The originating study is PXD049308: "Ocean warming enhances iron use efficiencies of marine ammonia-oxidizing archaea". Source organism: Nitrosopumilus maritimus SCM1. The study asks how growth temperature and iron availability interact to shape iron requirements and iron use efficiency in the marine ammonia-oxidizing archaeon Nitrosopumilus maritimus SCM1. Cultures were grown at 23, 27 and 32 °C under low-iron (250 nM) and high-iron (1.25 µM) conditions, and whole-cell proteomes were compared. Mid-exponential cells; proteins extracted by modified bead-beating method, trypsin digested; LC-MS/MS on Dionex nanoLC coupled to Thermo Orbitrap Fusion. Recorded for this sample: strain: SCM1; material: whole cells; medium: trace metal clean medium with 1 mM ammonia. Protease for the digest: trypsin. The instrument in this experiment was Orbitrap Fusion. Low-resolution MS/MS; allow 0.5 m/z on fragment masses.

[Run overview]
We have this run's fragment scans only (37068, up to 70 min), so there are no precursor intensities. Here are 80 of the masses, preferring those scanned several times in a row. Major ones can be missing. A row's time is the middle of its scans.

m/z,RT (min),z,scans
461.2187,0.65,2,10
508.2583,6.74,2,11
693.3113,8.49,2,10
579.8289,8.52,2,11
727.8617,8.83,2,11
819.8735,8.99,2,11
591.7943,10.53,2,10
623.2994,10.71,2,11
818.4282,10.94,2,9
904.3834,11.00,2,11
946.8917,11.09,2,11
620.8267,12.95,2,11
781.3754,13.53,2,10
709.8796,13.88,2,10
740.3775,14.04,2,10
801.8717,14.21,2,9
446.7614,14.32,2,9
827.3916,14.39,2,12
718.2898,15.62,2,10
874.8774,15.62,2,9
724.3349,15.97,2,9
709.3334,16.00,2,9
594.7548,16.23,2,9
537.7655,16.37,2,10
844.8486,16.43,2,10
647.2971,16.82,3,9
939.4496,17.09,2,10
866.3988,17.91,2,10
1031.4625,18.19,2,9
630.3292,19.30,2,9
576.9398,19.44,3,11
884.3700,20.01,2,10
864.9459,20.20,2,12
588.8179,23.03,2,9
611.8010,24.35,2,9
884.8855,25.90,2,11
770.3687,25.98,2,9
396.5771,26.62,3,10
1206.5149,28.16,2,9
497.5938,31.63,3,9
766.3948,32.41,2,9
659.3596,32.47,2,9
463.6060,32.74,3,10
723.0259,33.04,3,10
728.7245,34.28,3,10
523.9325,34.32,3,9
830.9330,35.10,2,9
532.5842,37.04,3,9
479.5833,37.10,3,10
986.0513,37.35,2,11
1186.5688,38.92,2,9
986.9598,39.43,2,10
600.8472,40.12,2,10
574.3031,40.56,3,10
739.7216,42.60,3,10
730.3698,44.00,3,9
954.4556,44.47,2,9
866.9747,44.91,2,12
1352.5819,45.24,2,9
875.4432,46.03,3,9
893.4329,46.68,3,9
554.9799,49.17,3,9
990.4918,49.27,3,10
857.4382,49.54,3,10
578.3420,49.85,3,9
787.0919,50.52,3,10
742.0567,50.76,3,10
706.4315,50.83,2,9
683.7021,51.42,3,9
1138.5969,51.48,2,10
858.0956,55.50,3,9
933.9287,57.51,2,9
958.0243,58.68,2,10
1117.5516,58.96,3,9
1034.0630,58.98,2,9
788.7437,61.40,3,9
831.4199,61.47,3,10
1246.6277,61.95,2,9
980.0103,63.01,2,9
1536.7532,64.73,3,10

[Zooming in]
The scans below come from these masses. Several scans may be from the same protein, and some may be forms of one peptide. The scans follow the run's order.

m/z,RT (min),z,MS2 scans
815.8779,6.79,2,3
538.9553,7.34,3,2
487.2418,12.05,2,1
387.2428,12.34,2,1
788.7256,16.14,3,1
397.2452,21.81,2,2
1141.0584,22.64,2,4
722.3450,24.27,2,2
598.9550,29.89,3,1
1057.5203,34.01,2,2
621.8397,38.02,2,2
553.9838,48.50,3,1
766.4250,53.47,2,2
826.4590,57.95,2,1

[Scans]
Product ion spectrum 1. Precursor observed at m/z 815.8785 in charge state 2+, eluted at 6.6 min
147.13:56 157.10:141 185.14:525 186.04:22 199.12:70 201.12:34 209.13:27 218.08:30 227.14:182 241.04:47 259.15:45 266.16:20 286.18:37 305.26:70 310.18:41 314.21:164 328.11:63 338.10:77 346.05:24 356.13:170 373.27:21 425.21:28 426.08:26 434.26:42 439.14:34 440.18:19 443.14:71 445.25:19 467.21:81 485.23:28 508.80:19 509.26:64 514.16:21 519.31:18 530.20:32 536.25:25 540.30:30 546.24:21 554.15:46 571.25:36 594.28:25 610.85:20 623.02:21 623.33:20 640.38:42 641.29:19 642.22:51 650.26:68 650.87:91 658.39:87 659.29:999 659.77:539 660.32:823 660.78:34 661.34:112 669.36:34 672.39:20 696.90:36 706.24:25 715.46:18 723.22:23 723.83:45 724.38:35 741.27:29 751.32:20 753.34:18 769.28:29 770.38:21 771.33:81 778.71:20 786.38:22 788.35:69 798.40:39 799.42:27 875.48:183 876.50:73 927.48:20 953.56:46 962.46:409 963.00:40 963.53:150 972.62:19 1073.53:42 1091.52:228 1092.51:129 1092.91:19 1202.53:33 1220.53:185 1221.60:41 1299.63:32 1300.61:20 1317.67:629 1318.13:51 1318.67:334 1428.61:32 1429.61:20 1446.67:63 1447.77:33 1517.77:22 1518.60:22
Assignments: 147.13 y1; 157.10 a2; 185.14 b2; 201.12 y2-NH3; 218.08 y2; 286.18 a3; 305.26 y3; 314.21 b3; 434.26 y4; 540.30 b5; 610.85 y11^2+; 659.29 y12^2+; 669.36 b6; 723.83 y13^2+; 771.33 y7-NH3; 788.35 y7; 875.48 y8; 876.50 y8 M+1; 962.46 y9; 1073.53 y10-H2O; 1091.52 y10; 1092.51 y10 M+1; 1202.53 y11-H2O; 1220.53 y11; 1221.60 y11 M+1; 1299.63 y12-H2O; 1317.67 y12; 1428.61 y13-H2O; 1446.67 y13; 1447.77 y13 M+1; 1517.77 y14; 1518.60 y14 M+1
Plausible peptides:
1. LAEPEESSQPEESAK, probability 0.99

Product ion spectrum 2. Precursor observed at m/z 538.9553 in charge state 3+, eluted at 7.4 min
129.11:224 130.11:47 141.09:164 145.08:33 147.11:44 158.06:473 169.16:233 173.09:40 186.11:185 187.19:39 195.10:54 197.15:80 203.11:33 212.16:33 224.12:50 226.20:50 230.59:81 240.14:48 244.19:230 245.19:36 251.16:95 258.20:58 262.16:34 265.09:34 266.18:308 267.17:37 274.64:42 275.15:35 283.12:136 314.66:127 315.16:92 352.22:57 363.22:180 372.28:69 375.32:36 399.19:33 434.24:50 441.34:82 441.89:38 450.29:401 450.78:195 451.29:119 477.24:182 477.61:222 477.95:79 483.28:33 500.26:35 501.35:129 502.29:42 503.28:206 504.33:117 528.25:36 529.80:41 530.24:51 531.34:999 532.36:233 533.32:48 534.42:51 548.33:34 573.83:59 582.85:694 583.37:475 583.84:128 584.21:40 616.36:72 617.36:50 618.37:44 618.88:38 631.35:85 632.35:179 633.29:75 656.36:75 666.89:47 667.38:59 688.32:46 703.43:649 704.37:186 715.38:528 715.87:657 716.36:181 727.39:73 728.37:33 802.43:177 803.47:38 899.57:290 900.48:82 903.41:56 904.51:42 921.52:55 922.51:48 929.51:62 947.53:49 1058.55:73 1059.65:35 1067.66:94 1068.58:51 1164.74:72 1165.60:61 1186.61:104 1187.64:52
Assignments: 129.11 y1-H2O; 147.11 y1; 158.06 a2; 169.16 b2-NH3; 186.11 b2; 244.19 y2; 251.16 y4^2+; 266.18 b3-NH3; 283.12 b3; 363.22 b4-NH3; 372.28 y3; 434.24 b5-NH3; 441.34 y8-H2O^2+; 450.29 y8^2+; 483.28 y4-H2O; 500.26 b11^2+; 501.35 y4; 502.29 y4 M+1; 530.24 b6-H2O; 531.34 b6-NH3; 532.36 b6-NH3 M+1; 534.42 y10^2+; 548.33 b6; 582.85 y11^2+; 616.36 y5; 666.89 y13^2+; 703.43 y6; 704.37 y6 M+1; 715.87 y14^2+; 802.43 y7; 803.47 y7 M+1; 899.57 y8; 900.48 y8 M+1; 1067.66 y10; 1068.58 y10 M+1; 1164.74 y11; 1165.60 y11 M+1
Plausible peptides:
1. NAPPAPPAPVSDEKPK, probability 0.99

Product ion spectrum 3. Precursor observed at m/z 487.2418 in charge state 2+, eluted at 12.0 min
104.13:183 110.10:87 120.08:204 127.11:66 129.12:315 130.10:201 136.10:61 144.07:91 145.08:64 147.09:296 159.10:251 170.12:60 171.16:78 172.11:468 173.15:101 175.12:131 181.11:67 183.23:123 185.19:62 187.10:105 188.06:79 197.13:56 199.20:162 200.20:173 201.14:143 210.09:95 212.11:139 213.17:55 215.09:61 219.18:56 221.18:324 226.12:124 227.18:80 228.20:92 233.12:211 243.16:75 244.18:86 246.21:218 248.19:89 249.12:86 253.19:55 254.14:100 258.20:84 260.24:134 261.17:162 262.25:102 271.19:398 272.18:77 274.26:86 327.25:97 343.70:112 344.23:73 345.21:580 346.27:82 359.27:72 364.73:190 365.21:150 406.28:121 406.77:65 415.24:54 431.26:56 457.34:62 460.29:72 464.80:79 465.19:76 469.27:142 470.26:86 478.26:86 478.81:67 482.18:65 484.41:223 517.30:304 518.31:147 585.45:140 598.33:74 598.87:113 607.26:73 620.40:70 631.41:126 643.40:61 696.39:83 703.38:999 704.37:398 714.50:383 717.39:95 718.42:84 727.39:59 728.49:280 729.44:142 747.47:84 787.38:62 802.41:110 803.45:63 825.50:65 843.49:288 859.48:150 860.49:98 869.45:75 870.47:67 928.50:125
Assignments: 129.12 y1-H2O; 144.07 a2; 147.09 y1; 159.10 immonium W; 172.11 b2; 243.16 a3; 248.19 y2; 253.19 b3-H2O; 254.14 b3-NH3; 271.19 b3; 327.25 y3-H2O; 345.21 y3; 457.34 b4; 460.29 y4; 478.26 precursor-H2O^2+; 517.30 y5; 703.38 y6; 704.37 y6 M+1; 802.41 y7; 803.45 y7 M+1; 859.48 y8; 860.49 y8 M+1
Plausible peptides:
1. NGVWGDPTK, probability 0.99

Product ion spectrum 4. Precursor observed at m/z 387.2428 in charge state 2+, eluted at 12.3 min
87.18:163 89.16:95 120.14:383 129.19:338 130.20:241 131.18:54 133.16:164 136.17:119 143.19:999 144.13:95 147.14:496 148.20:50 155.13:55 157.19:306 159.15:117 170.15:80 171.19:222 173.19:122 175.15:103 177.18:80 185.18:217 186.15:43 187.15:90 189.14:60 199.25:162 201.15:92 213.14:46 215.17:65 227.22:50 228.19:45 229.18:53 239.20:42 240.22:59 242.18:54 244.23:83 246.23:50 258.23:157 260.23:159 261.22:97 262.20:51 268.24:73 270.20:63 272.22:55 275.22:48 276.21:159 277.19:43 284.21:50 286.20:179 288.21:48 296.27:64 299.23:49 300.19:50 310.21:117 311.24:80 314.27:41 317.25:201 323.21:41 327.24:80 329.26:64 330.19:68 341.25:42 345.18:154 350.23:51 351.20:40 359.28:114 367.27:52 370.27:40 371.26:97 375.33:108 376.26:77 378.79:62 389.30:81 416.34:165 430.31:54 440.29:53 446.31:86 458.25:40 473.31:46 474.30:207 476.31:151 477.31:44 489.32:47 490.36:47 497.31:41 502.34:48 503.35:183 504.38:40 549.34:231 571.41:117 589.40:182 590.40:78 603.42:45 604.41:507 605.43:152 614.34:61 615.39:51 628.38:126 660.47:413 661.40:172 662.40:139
Assignments: 129.19 y1-H2O; 147.14 y1; 157.19 a2; 185.18 b2; 258.23 y2-H2O; 270.20 a3; 276.21 y2; 375.33 y3; 476.31 y4; 477.31 y4 M+1; 571.41 y5-H2O; 589.40 y5; 590.40 y5 M+1; 660.47 y6; 661.40 y6 M+1
Plausible peptides:
1. IALTVEK, probability 0.99

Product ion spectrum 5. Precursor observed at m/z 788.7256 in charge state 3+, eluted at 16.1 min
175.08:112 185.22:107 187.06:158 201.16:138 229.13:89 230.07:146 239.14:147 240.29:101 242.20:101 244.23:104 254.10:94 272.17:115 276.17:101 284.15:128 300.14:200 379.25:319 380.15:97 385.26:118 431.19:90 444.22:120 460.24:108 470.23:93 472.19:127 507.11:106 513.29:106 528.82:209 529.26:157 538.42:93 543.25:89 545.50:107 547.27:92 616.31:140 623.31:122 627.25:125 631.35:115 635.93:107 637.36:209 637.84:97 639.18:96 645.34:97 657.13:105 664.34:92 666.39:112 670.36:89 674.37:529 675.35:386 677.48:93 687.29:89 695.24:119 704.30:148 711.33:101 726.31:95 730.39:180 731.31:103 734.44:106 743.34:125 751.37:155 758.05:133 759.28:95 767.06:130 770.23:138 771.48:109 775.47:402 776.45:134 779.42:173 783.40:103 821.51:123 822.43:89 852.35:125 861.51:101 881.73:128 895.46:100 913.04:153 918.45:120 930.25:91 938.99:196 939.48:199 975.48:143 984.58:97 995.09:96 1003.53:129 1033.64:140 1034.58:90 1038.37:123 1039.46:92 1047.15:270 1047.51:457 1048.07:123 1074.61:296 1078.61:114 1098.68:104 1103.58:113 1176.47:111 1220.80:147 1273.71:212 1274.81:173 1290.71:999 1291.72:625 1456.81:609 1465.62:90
Assignments: 242.20 y2-H2O; 244.23 a3; 254.10 b3-H2O; 272.17 b3; 470.23 b5-H2O; 637.36 y11^2+; 895.46 y16^2+; 938.99 y17^2+; 1003.53 y18^2+; 1047.15 y19^2+; 1103.58 y20^2+; 1176.47 y10; 1273.71 y11; 1274.81 y11 M+1
Plausible peptides:
1. GTISESSNESVPHGTHHSFILK, probability 0.99

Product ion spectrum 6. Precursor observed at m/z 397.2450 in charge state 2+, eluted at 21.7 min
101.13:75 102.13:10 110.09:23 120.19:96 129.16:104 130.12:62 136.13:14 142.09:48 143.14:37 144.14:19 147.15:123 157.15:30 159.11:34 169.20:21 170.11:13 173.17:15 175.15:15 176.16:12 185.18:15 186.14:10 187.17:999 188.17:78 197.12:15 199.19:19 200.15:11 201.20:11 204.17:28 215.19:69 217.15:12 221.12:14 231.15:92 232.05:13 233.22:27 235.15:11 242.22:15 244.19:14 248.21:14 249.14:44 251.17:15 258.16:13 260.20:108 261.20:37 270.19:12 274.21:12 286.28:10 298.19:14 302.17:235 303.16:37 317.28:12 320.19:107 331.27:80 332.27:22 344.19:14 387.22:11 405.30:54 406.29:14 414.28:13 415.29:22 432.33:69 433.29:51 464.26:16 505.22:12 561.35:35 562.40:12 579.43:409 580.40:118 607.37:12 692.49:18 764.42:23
Assignments: 120.19 immonium F; 129.16 y1-H2O; 147.15 y1; 187.17 a2; 215.19 b2; 260.20 y2; 331.27 y3; 415.29 y4-NH3; 432.33 y4; 561.35 y5-H2O; 579.43 y5; 580.40 y5 M+1
Plausible peptides:
1. TIFTAIK, probability 0.99

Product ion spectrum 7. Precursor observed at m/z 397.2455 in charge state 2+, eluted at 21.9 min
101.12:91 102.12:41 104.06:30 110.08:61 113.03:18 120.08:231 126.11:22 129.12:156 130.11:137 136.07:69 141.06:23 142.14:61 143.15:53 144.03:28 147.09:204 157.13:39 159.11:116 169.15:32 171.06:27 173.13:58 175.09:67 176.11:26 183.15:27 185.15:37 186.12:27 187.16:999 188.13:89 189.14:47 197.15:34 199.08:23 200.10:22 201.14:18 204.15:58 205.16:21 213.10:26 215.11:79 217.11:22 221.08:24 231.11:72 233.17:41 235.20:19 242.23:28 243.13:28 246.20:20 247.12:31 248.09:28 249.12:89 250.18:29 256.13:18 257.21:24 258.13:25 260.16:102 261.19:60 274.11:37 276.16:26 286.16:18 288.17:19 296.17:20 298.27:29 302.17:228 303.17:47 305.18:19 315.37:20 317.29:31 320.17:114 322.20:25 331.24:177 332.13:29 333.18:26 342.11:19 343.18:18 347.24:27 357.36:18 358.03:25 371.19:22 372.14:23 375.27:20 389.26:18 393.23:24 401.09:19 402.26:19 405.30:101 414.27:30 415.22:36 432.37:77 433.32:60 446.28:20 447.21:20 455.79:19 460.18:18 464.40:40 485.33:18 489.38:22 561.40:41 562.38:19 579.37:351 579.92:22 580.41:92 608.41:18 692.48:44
The same precursor as scan 6 and at about the same time. Recurring here: scan 6's b2, y1, y2, y3, y4 and y5.
Assignments: 120.08 immonium F; 129.12 y1-H2O; 147.09 y1; 187.16 a2; 197.15 b2-H2O; 215.11 b2; 242.23 y2-H2O; 260.16 y2; 331.24 y3; 414.27 y4-H2O; 415.22 y4-NH3; 432.37 y4; 579.37 y5; 692.48 y6
Plausible peptides:
1. TIFTAIK, probability 0.99

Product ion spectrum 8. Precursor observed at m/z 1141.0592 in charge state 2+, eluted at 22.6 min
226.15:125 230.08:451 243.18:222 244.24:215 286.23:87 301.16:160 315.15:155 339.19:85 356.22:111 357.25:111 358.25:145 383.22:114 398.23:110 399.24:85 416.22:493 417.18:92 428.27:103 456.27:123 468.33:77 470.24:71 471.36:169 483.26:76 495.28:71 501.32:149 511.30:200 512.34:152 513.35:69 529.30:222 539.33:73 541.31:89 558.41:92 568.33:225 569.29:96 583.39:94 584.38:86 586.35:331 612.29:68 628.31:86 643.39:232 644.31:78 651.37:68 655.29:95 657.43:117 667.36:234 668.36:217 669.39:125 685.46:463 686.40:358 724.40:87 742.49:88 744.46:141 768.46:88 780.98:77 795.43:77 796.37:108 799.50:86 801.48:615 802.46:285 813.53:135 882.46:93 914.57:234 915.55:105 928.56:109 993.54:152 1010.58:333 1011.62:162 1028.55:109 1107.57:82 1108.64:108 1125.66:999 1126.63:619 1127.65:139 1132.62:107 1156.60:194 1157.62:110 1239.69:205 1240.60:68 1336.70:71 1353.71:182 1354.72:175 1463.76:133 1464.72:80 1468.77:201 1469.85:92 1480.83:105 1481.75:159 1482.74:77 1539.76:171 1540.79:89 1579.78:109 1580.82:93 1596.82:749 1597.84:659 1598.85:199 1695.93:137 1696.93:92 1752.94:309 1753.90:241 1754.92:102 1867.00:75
Assignments: 226.15 y2-H2O; 230.08 b2; 244.24 y2; 301.16 b3; 358.25 y3; 398.23 b4-H2O; 416.22 b4; 417.18 b4 M+1; 471.36 y4; 501.32 a5; 511.30 b5-H2O; 529.30 b5; 558.41 a6; 568.33 b6-H2O or y5-H2O; 586.35 y5 or b6; 643.39 y6; 644.31 y6 M+1; 657.43 a7; 667.36 b7-H2O; 685.46 b7; 724.40 b8-H2O; 742.49 b8; 744.46 y7; 795.43 b9-H2O; 796.37 b9-NH3; 801.48 y8; 802.46 y8 M+1; 813.53 b9; 914.57 y9; 915.55 y9 M+1; 928.56 b10; 1010.58 y10-H2O; 1011.62 y10-H2O M+1; 1028.55 y10; 1108.64 y11-NH3; 1125.66 y11; 1126.63 y11 M+1; 1156.60 b12; 1157.62 b12 M+1; 1239.69 y12; 1240.60 y12 M+1; 1336.70 y13-NH3; 1353.71 y13; 1354.72 y13 M+1; 1463.76 b15-NH3; 1464.72 b15-NH3 M+1; 1468.77 y14; 1469.85 y14 M+1; 1480.83 b15; 1539.76 y15; 1540.79 y15 M+1; 1579.78 y16-NH3; 1580.82 y16-NH3 M+1; 1596.82 y16; 1597.84 y16 M+1; 1695.93 y17; 1696.93 y17 M+1; 1752.94 y18; 1753.90 y18 M+1
Plausible peptides:
1. TQADLGVGADNNPNLGTGDLNKP, probability 0.99

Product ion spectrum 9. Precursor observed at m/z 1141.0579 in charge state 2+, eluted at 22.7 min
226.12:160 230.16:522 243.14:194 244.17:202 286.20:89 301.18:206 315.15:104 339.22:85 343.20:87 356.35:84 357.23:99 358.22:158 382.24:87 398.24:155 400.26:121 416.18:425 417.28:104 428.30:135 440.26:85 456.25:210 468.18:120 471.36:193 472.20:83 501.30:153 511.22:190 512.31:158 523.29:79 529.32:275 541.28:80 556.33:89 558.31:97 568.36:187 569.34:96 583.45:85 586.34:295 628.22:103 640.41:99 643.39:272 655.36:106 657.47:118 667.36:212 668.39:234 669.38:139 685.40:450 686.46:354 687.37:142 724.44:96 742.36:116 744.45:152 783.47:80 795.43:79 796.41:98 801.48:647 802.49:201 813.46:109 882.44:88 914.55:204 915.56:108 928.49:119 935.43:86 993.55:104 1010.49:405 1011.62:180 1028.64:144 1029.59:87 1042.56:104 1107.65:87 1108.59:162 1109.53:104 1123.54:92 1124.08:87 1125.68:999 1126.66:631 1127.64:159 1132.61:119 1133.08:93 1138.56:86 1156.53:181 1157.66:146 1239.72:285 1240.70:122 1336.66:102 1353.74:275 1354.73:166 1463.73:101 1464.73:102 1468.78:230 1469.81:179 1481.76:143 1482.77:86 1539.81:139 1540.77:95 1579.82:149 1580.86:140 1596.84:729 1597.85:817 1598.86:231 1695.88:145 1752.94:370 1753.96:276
Same precursor as scan 8 and at about the same time. Recurring here: that scan's y10, y11, y12, y13, y14, y15, y16 and y18.
Assignments: 226.12 y2-H2O; 230.16 b2; 244.17 y2; 301.18 b3; 358.22 y3; 398.24 b4-H2O; 416.18 b4; 417.28 b4 M+1; 471.36 y4; 472.20 y4 M+1; 501.30 a5; 511.22 b5-H2O; 529.32 b5; 558.31 a6; 568.36 b6-H2O or y5-H2O; 586.34 b6 or y5; 643.39 y6; 657.47 a7; 667.36 b7-H2O; 668.39 b7-NH3; 685.40 b7; 724.44 b8-H2O; 742.36 b8; 744.45 y7; 783.47 y8-H2O; 795.43 b9-H2O; 796.41 b9-NH3; 801.48 y8; 802.49 y8 M+1; 813.46 b9; 914.55 y9; 915.56 y9 M+1; 928.49 b10; 1028.64 y10; 1029.59 y10 M+1; 1042.56 b11; 1107.65 y11-H2O; 1108.59 y11-NH3; 1109.53 y11-NH3 M+1; 1125.68 y11; 1126.66 y11 M+1; 1138.56 b12-H2O; 1156.53 b12; 1157.66 b12 M+1; 1239.72 y12; 1240.70 y12 M+1; 1336.66 y13-NH3; 1353.74 y13; 1354.73 y13 M+1; 1463.73 b15-NH3; 1464.73 b15-NH3 M+1; 1468.78 y14; 1469.81 y14 M+1; 1539.81 y15; 1540.77 y15 M+1; 1579.82 y16-NH3; 1580.86 y16-NH3 M+1; 1596.84 y16; 1597.85 y16 M+1; 1695.88 y17 or b18; 1752.94 y18; 1753.96 y18 M+1
Plausible peptides:
1. TQADLGVGADNNPNLGTGDLNKP, probability 0.99

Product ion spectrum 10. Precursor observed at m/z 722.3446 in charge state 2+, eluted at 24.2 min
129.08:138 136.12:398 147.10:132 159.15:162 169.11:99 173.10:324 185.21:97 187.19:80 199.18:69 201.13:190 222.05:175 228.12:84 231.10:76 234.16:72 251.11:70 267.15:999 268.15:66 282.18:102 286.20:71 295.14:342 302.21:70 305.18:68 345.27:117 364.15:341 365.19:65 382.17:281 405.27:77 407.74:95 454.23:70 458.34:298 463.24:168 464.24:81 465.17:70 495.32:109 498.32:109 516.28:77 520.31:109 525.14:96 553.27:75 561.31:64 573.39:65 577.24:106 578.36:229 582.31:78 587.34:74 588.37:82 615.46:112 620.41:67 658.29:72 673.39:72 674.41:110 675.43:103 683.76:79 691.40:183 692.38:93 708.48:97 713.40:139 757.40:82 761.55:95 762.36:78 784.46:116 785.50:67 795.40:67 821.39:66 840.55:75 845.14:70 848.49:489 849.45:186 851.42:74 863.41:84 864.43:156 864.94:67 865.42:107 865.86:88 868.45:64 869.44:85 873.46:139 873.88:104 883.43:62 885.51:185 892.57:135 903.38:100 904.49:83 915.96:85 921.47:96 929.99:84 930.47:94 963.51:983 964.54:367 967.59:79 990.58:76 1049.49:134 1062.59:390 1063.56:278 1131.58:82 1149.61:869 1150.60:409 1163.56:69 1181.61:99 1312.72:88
Assignments: 136.12 immonium Y; 267.15 a2; 295.14 b2; 345.27 y3; 364.15 b3-H2O; 382.17 b3; 458.34 y4; 463.24 b4-H2O; 573.39 y5; 578.36 b5-H2O; 674.41 y6; 713.40 precursor-H2O^2+; 761.55 y7; 848.49 y8; 849.45 y8 M+1; 963.51 y9; 964.54 y9 M+1; 1062.59 y10; 1063.56 y10 M+1; 1131.58 y11-H2O; 1149.61 y11; 1150.60 y11 M+1; 1312.72 y12
Plausible peptides:
1. MYSVDSSTDIGLR, probability 0.99

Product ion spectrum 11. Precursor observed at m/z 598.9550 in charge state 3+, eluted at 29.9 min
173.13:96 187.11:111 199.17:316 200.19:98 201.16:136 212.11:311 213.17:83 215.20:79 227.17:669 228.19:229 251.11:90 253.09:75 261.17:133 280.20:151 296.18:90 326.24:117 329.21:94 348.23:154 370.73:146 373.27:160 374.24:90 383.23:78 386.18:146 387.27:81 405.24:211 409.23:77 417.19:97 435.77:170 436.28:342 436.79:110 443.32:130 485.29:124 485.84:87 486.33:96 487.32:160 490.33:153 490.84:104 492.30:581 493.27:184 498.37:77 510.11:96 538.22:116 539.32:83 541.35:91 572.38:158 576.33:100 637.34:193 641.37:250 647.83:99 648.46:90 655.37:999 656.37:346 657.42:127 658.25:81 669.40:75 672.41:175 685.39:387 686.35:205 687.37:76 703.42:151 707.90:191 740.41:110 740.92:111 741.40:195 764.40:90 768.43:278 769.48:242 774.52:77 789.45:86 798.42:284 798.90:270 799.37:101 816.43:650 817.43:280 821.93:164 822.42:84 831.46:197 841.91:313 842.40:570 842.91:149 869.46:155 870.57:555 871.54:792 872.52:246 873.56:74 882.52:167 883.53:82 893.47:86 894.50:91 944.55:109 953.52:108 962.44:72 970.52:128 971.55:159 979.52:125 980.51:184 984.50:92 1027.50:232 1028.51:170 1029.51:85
Assignments: 187.11 y2-NH3; 261.17 y3; 296.18 b3; 348.23 y4; 405.24 y5; 409.23 b4; 490.33 y10^2+; 492.30 y6; 493.27 y6 M+1; 538.22 b5; 637.34 y7-H2O; 655.37 y7; 656.37 y7 M+1; 685.39 b6; 686.35 b6 M+1; 768.43 y8; 798.42 b7-H2O; 816.43 b7; 817.43 b7 M+1; 869.46 y16^2+; 882.52 y9; 883.53 y9 M+1; 962.44 y10-NH3; 979.52 y10; 1027.50 b9; 1028.51 b9 M+1
Plausible peptides:
1. GTHLEFMPNIYSGSGGK, probability 0.99

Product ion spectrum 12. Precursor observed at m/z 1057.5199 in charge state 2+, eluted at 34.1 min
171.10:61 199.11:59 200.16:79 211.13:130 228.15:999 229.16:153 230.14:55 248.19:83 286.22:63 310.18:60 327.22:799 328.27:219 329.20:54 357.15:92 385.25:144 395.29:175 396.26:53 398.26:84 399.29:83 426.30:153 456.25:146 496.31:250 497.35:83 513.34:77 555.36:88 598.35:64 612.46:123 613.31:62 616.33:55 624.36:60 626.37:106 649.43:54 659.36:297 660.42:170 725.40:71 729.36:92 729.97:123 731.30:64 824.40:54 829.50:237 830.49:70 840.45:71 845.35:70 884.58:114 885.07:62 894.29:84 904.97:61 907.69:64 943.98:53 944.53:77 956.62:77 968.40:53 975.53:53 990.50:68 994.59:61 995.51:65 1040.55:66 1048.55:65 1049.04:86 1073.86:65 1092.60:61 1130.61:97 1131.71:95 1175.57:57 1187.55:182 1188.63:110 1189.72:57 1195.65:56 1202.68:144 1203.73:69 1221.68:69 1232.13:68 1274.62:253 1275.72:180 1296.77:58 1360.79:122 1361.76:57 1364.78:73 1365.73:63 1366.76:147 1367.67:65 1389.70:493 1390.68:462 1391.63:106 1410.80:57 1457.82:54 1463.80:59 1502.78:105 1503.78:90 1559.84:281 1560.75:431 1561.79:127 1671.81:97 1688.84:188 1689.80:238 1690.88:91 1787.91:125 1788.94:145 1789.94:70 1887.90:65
Assignments: 200.16 a2; 211.13 b2-NH3; 228.15 b2; 248.19 y2; 310.18 b3-NH3; 327.22 b3; 395.29 y3; 396.26 y3 M+1; 398.26 a4; 426.30 b4; 496.31 y4; 497.35 y4 M+1; 555.36 b5; 612.46 b6; 613.31 b6 M+1; 659.36 y5; 725.40 b7; 829.50 y7; 830.49 y7 M+1; 840.45 b8; 943.98 y18^2+; 944.53 y8; 956.62 a10; 1048.55 precursor-H2O^2+; 1130.61 y10; 1187.55 y11; 1188.63 y11 M+1; 1274.62 y12; 1275.72 y12 M+1; 1389.70 y13; 1390.68 y13 M+1; 1502.78 y14; 1503.78 y14 M+1; 1559.84 y15; 1671.81 y16-NH3; 1688.84 y16; 1689.80 y16 M+1; 1787.91 y17; 1788.94 y17 M+1
Plausible peptides:
1. VQVVEGIDSGGEDGIYTFTK, probability 0.99

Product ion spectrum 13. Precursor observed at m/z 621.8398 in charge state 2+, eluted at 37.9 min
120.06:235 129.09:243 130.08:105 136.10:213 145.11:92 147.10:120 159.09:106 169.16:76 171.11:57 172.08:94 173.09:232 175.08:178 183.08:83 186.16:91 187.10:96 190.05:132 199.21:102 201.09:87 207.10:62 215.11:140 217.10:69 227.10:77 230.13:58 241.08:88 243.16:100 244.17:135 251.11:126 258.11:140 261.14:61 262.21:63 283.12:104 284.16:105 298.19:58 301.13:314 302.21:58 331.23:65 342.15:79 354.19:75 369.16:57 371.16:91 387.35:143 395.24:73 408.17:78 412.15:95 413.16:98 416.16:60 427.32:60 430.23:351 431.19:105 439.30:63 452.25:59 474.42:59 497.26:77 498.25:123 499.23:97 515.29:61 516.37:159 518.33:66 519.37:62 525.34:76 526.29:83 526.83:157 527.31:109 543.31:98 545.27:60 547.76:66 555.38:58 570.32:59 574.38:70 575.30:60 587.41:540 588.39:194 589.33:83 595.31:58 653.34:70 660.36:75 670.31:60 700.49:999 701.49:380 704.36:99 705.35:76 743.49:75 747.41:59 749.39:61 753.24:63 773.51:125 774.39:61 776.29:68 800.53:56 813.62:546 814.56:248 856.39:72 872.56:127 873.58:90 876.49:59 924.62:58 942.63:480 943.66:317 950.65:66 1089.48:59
Assignments: 145.11 a2; 173.09 b2; 175.08 y1; 283.12 b3-H2O; 284.16 b3-NH3; 301.13 b3; 387.35 y3; 412.15 b4-H2O; 413.16 b4-NH3; 430.23 b4; 431.19 b4 M+1; 515.29 a5; 516.37 y4; 525.34 b5-H2O; 526.29 b5-NH3; 543.31 b5; 570.32 y5-NH3; 587.41 y5; 588.39 y5 M+1; 700.49 y6; 701.49 y6 M+1; 813.62 y7; 814.56 y7 M+1; 856.39 b8; 924.62 y8-H2O; 942.63 y8; 943.66 y8 M+1
Plausible peptides:
1. DGQEILAEIVR, probability 0.99

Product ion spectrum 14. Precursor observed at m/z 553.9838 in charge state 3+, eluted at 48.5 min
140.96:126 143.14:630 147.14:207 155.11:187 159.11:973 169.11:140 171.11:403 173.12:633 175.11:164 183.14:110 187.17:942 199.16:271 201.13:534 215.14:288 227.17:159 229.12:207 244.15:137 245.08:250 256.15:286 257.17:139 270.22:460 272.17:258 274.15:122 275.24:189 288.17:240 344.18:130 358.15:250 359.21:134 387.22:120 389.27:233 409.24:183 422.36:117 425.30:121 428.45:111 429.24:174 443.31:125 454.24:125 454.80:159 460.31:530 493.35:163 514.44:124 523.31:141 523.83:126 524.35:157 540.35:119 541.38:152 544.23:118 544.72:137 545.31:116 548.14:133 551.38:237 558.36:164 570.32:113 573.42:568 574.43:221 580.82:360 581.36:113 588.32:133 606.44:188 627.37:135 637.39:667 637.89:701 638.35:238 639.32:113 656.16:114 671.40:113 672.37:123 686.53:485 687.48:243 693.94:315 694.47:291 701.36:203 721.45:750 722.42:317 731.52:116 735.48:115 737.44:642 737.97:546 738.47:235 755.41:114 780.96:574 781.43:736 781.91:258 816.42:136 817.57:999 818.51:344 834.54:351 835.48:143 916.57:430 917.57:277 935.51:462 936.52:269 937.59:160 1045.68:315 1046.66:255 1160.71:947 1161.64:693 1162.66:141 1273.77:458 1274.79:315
Assignments: 147.14 y1; 159.11 a2; 169.11 b2-H2O; 187.17 b2; 256.15 b3-H2O; 274.15 b3; 275.24 y2; 387.22 b4; 389.27 y3; 409.24 y7^2+; 422.36 b8^2+; 443.31 y4-NH3; 460.31 y4; 523.31 y9^2+; 548.14 precursor-H2O^3+; 573.42 y5; 574.43 y5 M+1; 580.82 y10^2+; 627.37 b12-H2O^2+; 637.39 y11^2+; 686.53 y6; 687.48 y6 M+1; 737.44 y13^2+; 781.43 y14^2+; 817.57 y7; 818.51 y7 M+1; 916.57 y8; 917.57 y8 M+1; 1045.68 y9; 1046.66 y9 M+1; 1160.71 y10; 1161.64 y10 M+1; 1273.77 y11; 1274.79 y11 M+1
Plausible peptides:
1. VSSIIDEVMLLANKK, probability 0.99

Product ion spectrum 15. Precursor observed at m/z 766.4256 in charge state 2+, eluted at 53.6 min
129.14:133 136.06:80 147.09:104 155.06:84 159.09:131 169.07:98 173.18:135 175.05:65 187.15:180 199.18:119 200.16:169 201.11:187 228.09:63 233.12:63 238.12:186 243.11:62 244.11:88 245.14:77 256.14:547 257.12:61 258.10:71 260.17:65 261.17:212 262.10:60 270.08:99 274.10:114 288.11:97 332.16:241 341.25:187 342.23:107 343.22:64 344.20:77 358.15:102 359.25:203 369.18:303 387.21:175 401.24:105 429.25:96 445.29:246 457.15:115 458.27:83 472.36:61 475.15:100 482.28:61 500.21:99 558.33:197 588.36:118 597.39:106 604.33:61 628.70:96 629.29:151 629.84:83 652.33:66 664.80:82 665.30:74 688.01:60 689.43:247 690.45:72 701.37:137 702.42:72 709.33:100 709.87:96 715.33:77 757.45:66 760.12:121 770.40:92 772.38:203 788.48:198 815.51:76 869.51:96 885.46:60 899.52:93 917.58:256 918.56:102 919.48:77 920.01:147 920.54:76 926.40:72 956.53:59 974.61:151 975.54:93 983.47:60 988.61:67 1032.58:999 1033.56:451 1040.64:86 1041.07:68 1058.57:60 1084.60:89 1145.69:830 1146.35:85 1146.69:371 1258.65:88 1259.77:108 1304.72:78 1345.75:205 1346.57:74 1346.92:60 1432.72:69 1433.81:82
Compared with scan 14, this peptide measures about 128.09 Da lighter. Recurring here: that scan's b2, b3, b4 and y1. Moved by the same mass: that scan's y3 to 261.17 (y2 here), y4 to 332.16 (y3 here), y5 to 445.29 (y4 here), y6 to 558.33 (y5 here), y7 to 689.43 (y6 here).
Assignments: 129.14 y1-H2O; 147.09 y1; 159.09 a2; 169.07 b2-H2O; 187.15 b2; 243.11 y2-H2O; 244.11 y2-NH3; 256.14 b3-H2O; 261.17 y2; 274.10 b3; 332.16 y3; 359.25 a4; 369.18 b4-H2O; 387.21 b4; 445.29 y4; 472.36 a5; 482.28 b5-H2O; 500.21 b5; 558.33 y5; 597.39 b6-H2O; 689.43 y6; 690.45 y6 M+1; 757.45 precursor-H2O^2+; 788.48 y7; 815.51 a8; 899.52 y8-H2O; 917.58 y8; 918.56 y8 M+1; 956.53 b9-H2O; 974.61 b9; 975.54 b9 M+1; 1032.58 y9; 1033.56 y9 M+1; 1145.69 y10; 1258.65 y11; 1345.75 y12; 1346.57 y12 M+1; 1432.72 y13
Plausible peptides:
1. VSSIIDEVMLLANK, probability 0.99

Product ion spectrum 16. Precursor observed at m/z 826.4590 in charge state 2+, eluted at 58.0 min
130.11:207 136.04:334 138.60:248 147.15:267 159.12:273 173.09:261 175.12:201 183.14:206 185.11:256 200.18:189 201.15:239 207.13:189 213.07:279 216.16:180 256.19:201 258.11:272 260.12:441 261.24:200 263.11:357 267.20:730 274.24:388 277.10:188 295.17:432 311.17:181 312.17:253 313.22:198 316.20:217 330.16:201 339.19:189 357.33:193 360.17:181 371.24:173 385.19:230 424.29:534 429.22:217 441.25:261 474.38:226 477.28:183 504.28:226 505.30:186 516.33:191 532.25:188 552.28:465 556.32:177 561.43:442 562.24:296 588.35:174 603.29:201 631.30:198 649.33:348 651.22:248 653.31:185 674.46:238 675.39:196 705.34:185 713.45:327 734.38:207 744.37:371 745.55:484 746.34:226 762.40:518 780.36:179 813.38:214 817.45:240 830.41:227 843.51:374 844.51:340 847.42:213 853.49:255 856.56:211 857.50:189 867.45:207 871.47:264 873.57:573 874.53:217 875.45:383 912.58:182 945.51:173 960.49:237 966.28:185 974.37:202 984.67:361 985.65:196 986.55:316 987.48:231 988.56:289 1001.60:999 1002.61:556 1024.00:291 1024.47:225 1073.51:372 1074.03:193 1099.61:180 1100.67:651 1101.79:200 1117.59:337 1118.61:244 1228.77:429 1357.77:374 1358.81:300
Assignments: 130.11 y1-NH3; 147.15 y1; 260.12 y2; 267.20 a2; 277.10 b2-H2O; 295.17 b2; 424.29 b3; 474.38 y4; 552.28 b4; 561.43 y5; 651.22 b5; 674.46 y6; 745.55 y7; 762.40 b6-NH3; 817.45 precursor-H2O^2+; 856.56 y8-NH3; 873.57 y8; 874.53 y8 M+1; 960.49 b8-H2O; 1001.60 y9; 1002.61 y9 M+1; 1100.67 y10; 1101.79 y10 M+1; 1228.77 y11; 1357.77 y12; 1358.81 y12 M+1
Plausible peptides:
1. FFEQVQQAISTILK, probability 0.99

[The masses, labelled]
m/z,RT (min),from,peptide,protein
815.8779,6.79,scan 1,LAEPEESSQPEESAK,Cytochrome b/b6 domain (A9A4Y5)
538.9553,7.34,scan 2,NAPPAPPAPVSDEKPK,Cytochrome b/b6 domain (A9A4Y5)
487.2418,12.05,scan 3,NGVWGDPTK,Creatininase (A9A2Z0)
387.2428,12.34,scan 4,IALTVEK,pelA
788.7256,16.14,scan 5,GTISESSNESVPHGTHHSFILK,pelA
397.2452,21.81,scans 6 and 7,TIFTAIK,Cytochrome b/b6 domain (A9A4Y5)
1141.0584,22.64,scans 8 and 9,TQADLGVGADNNPNLGTGDLNKP,Cytochrome b/b6 domain (A9A4Y5)
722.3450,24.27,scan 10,MYSVDSSTDIGLR,pelA
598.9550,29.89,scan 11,GTHLEFMPNIYSGSGGK,pelA
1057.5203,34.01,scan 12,VQVVEGIDSGGEDGIYTFTK,pelA
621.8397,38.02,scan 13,DGQEILAEIVR,Creatininase (A9A2Z0)
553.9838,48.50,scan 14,VSSIIDEVMLLANKK,pelA
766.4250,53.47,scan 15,VSSIIDEVMLLANK,pelA
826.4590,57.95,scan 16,FFEQVQQAISTILK,pelA

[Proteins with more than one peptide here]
- Scans 1, 2, 6, 7, 8 and 9: 4 peptides of Cytochrome b/b6 domain (Nmar_1543, A9A4Y5). These scans cover residues 26-32, 454-484 and 509-531 of its 531 residues.
- Scans 3 and 13: 2 peptides of Creatininase (Nmar_0222, A9A2Z0). These scans cover residues 202-210 and 215-225 of its 240 residues.
- Scans 4, 5, 10, 11, 12, 14, 15 and 16: 8 peptides of Protein pelota homolog (pelA, A9A148). These scans cover residues 61-67, 81-102, 148-164, 175-188, 220-239, 255-269 and 320-332 of its 349 residues.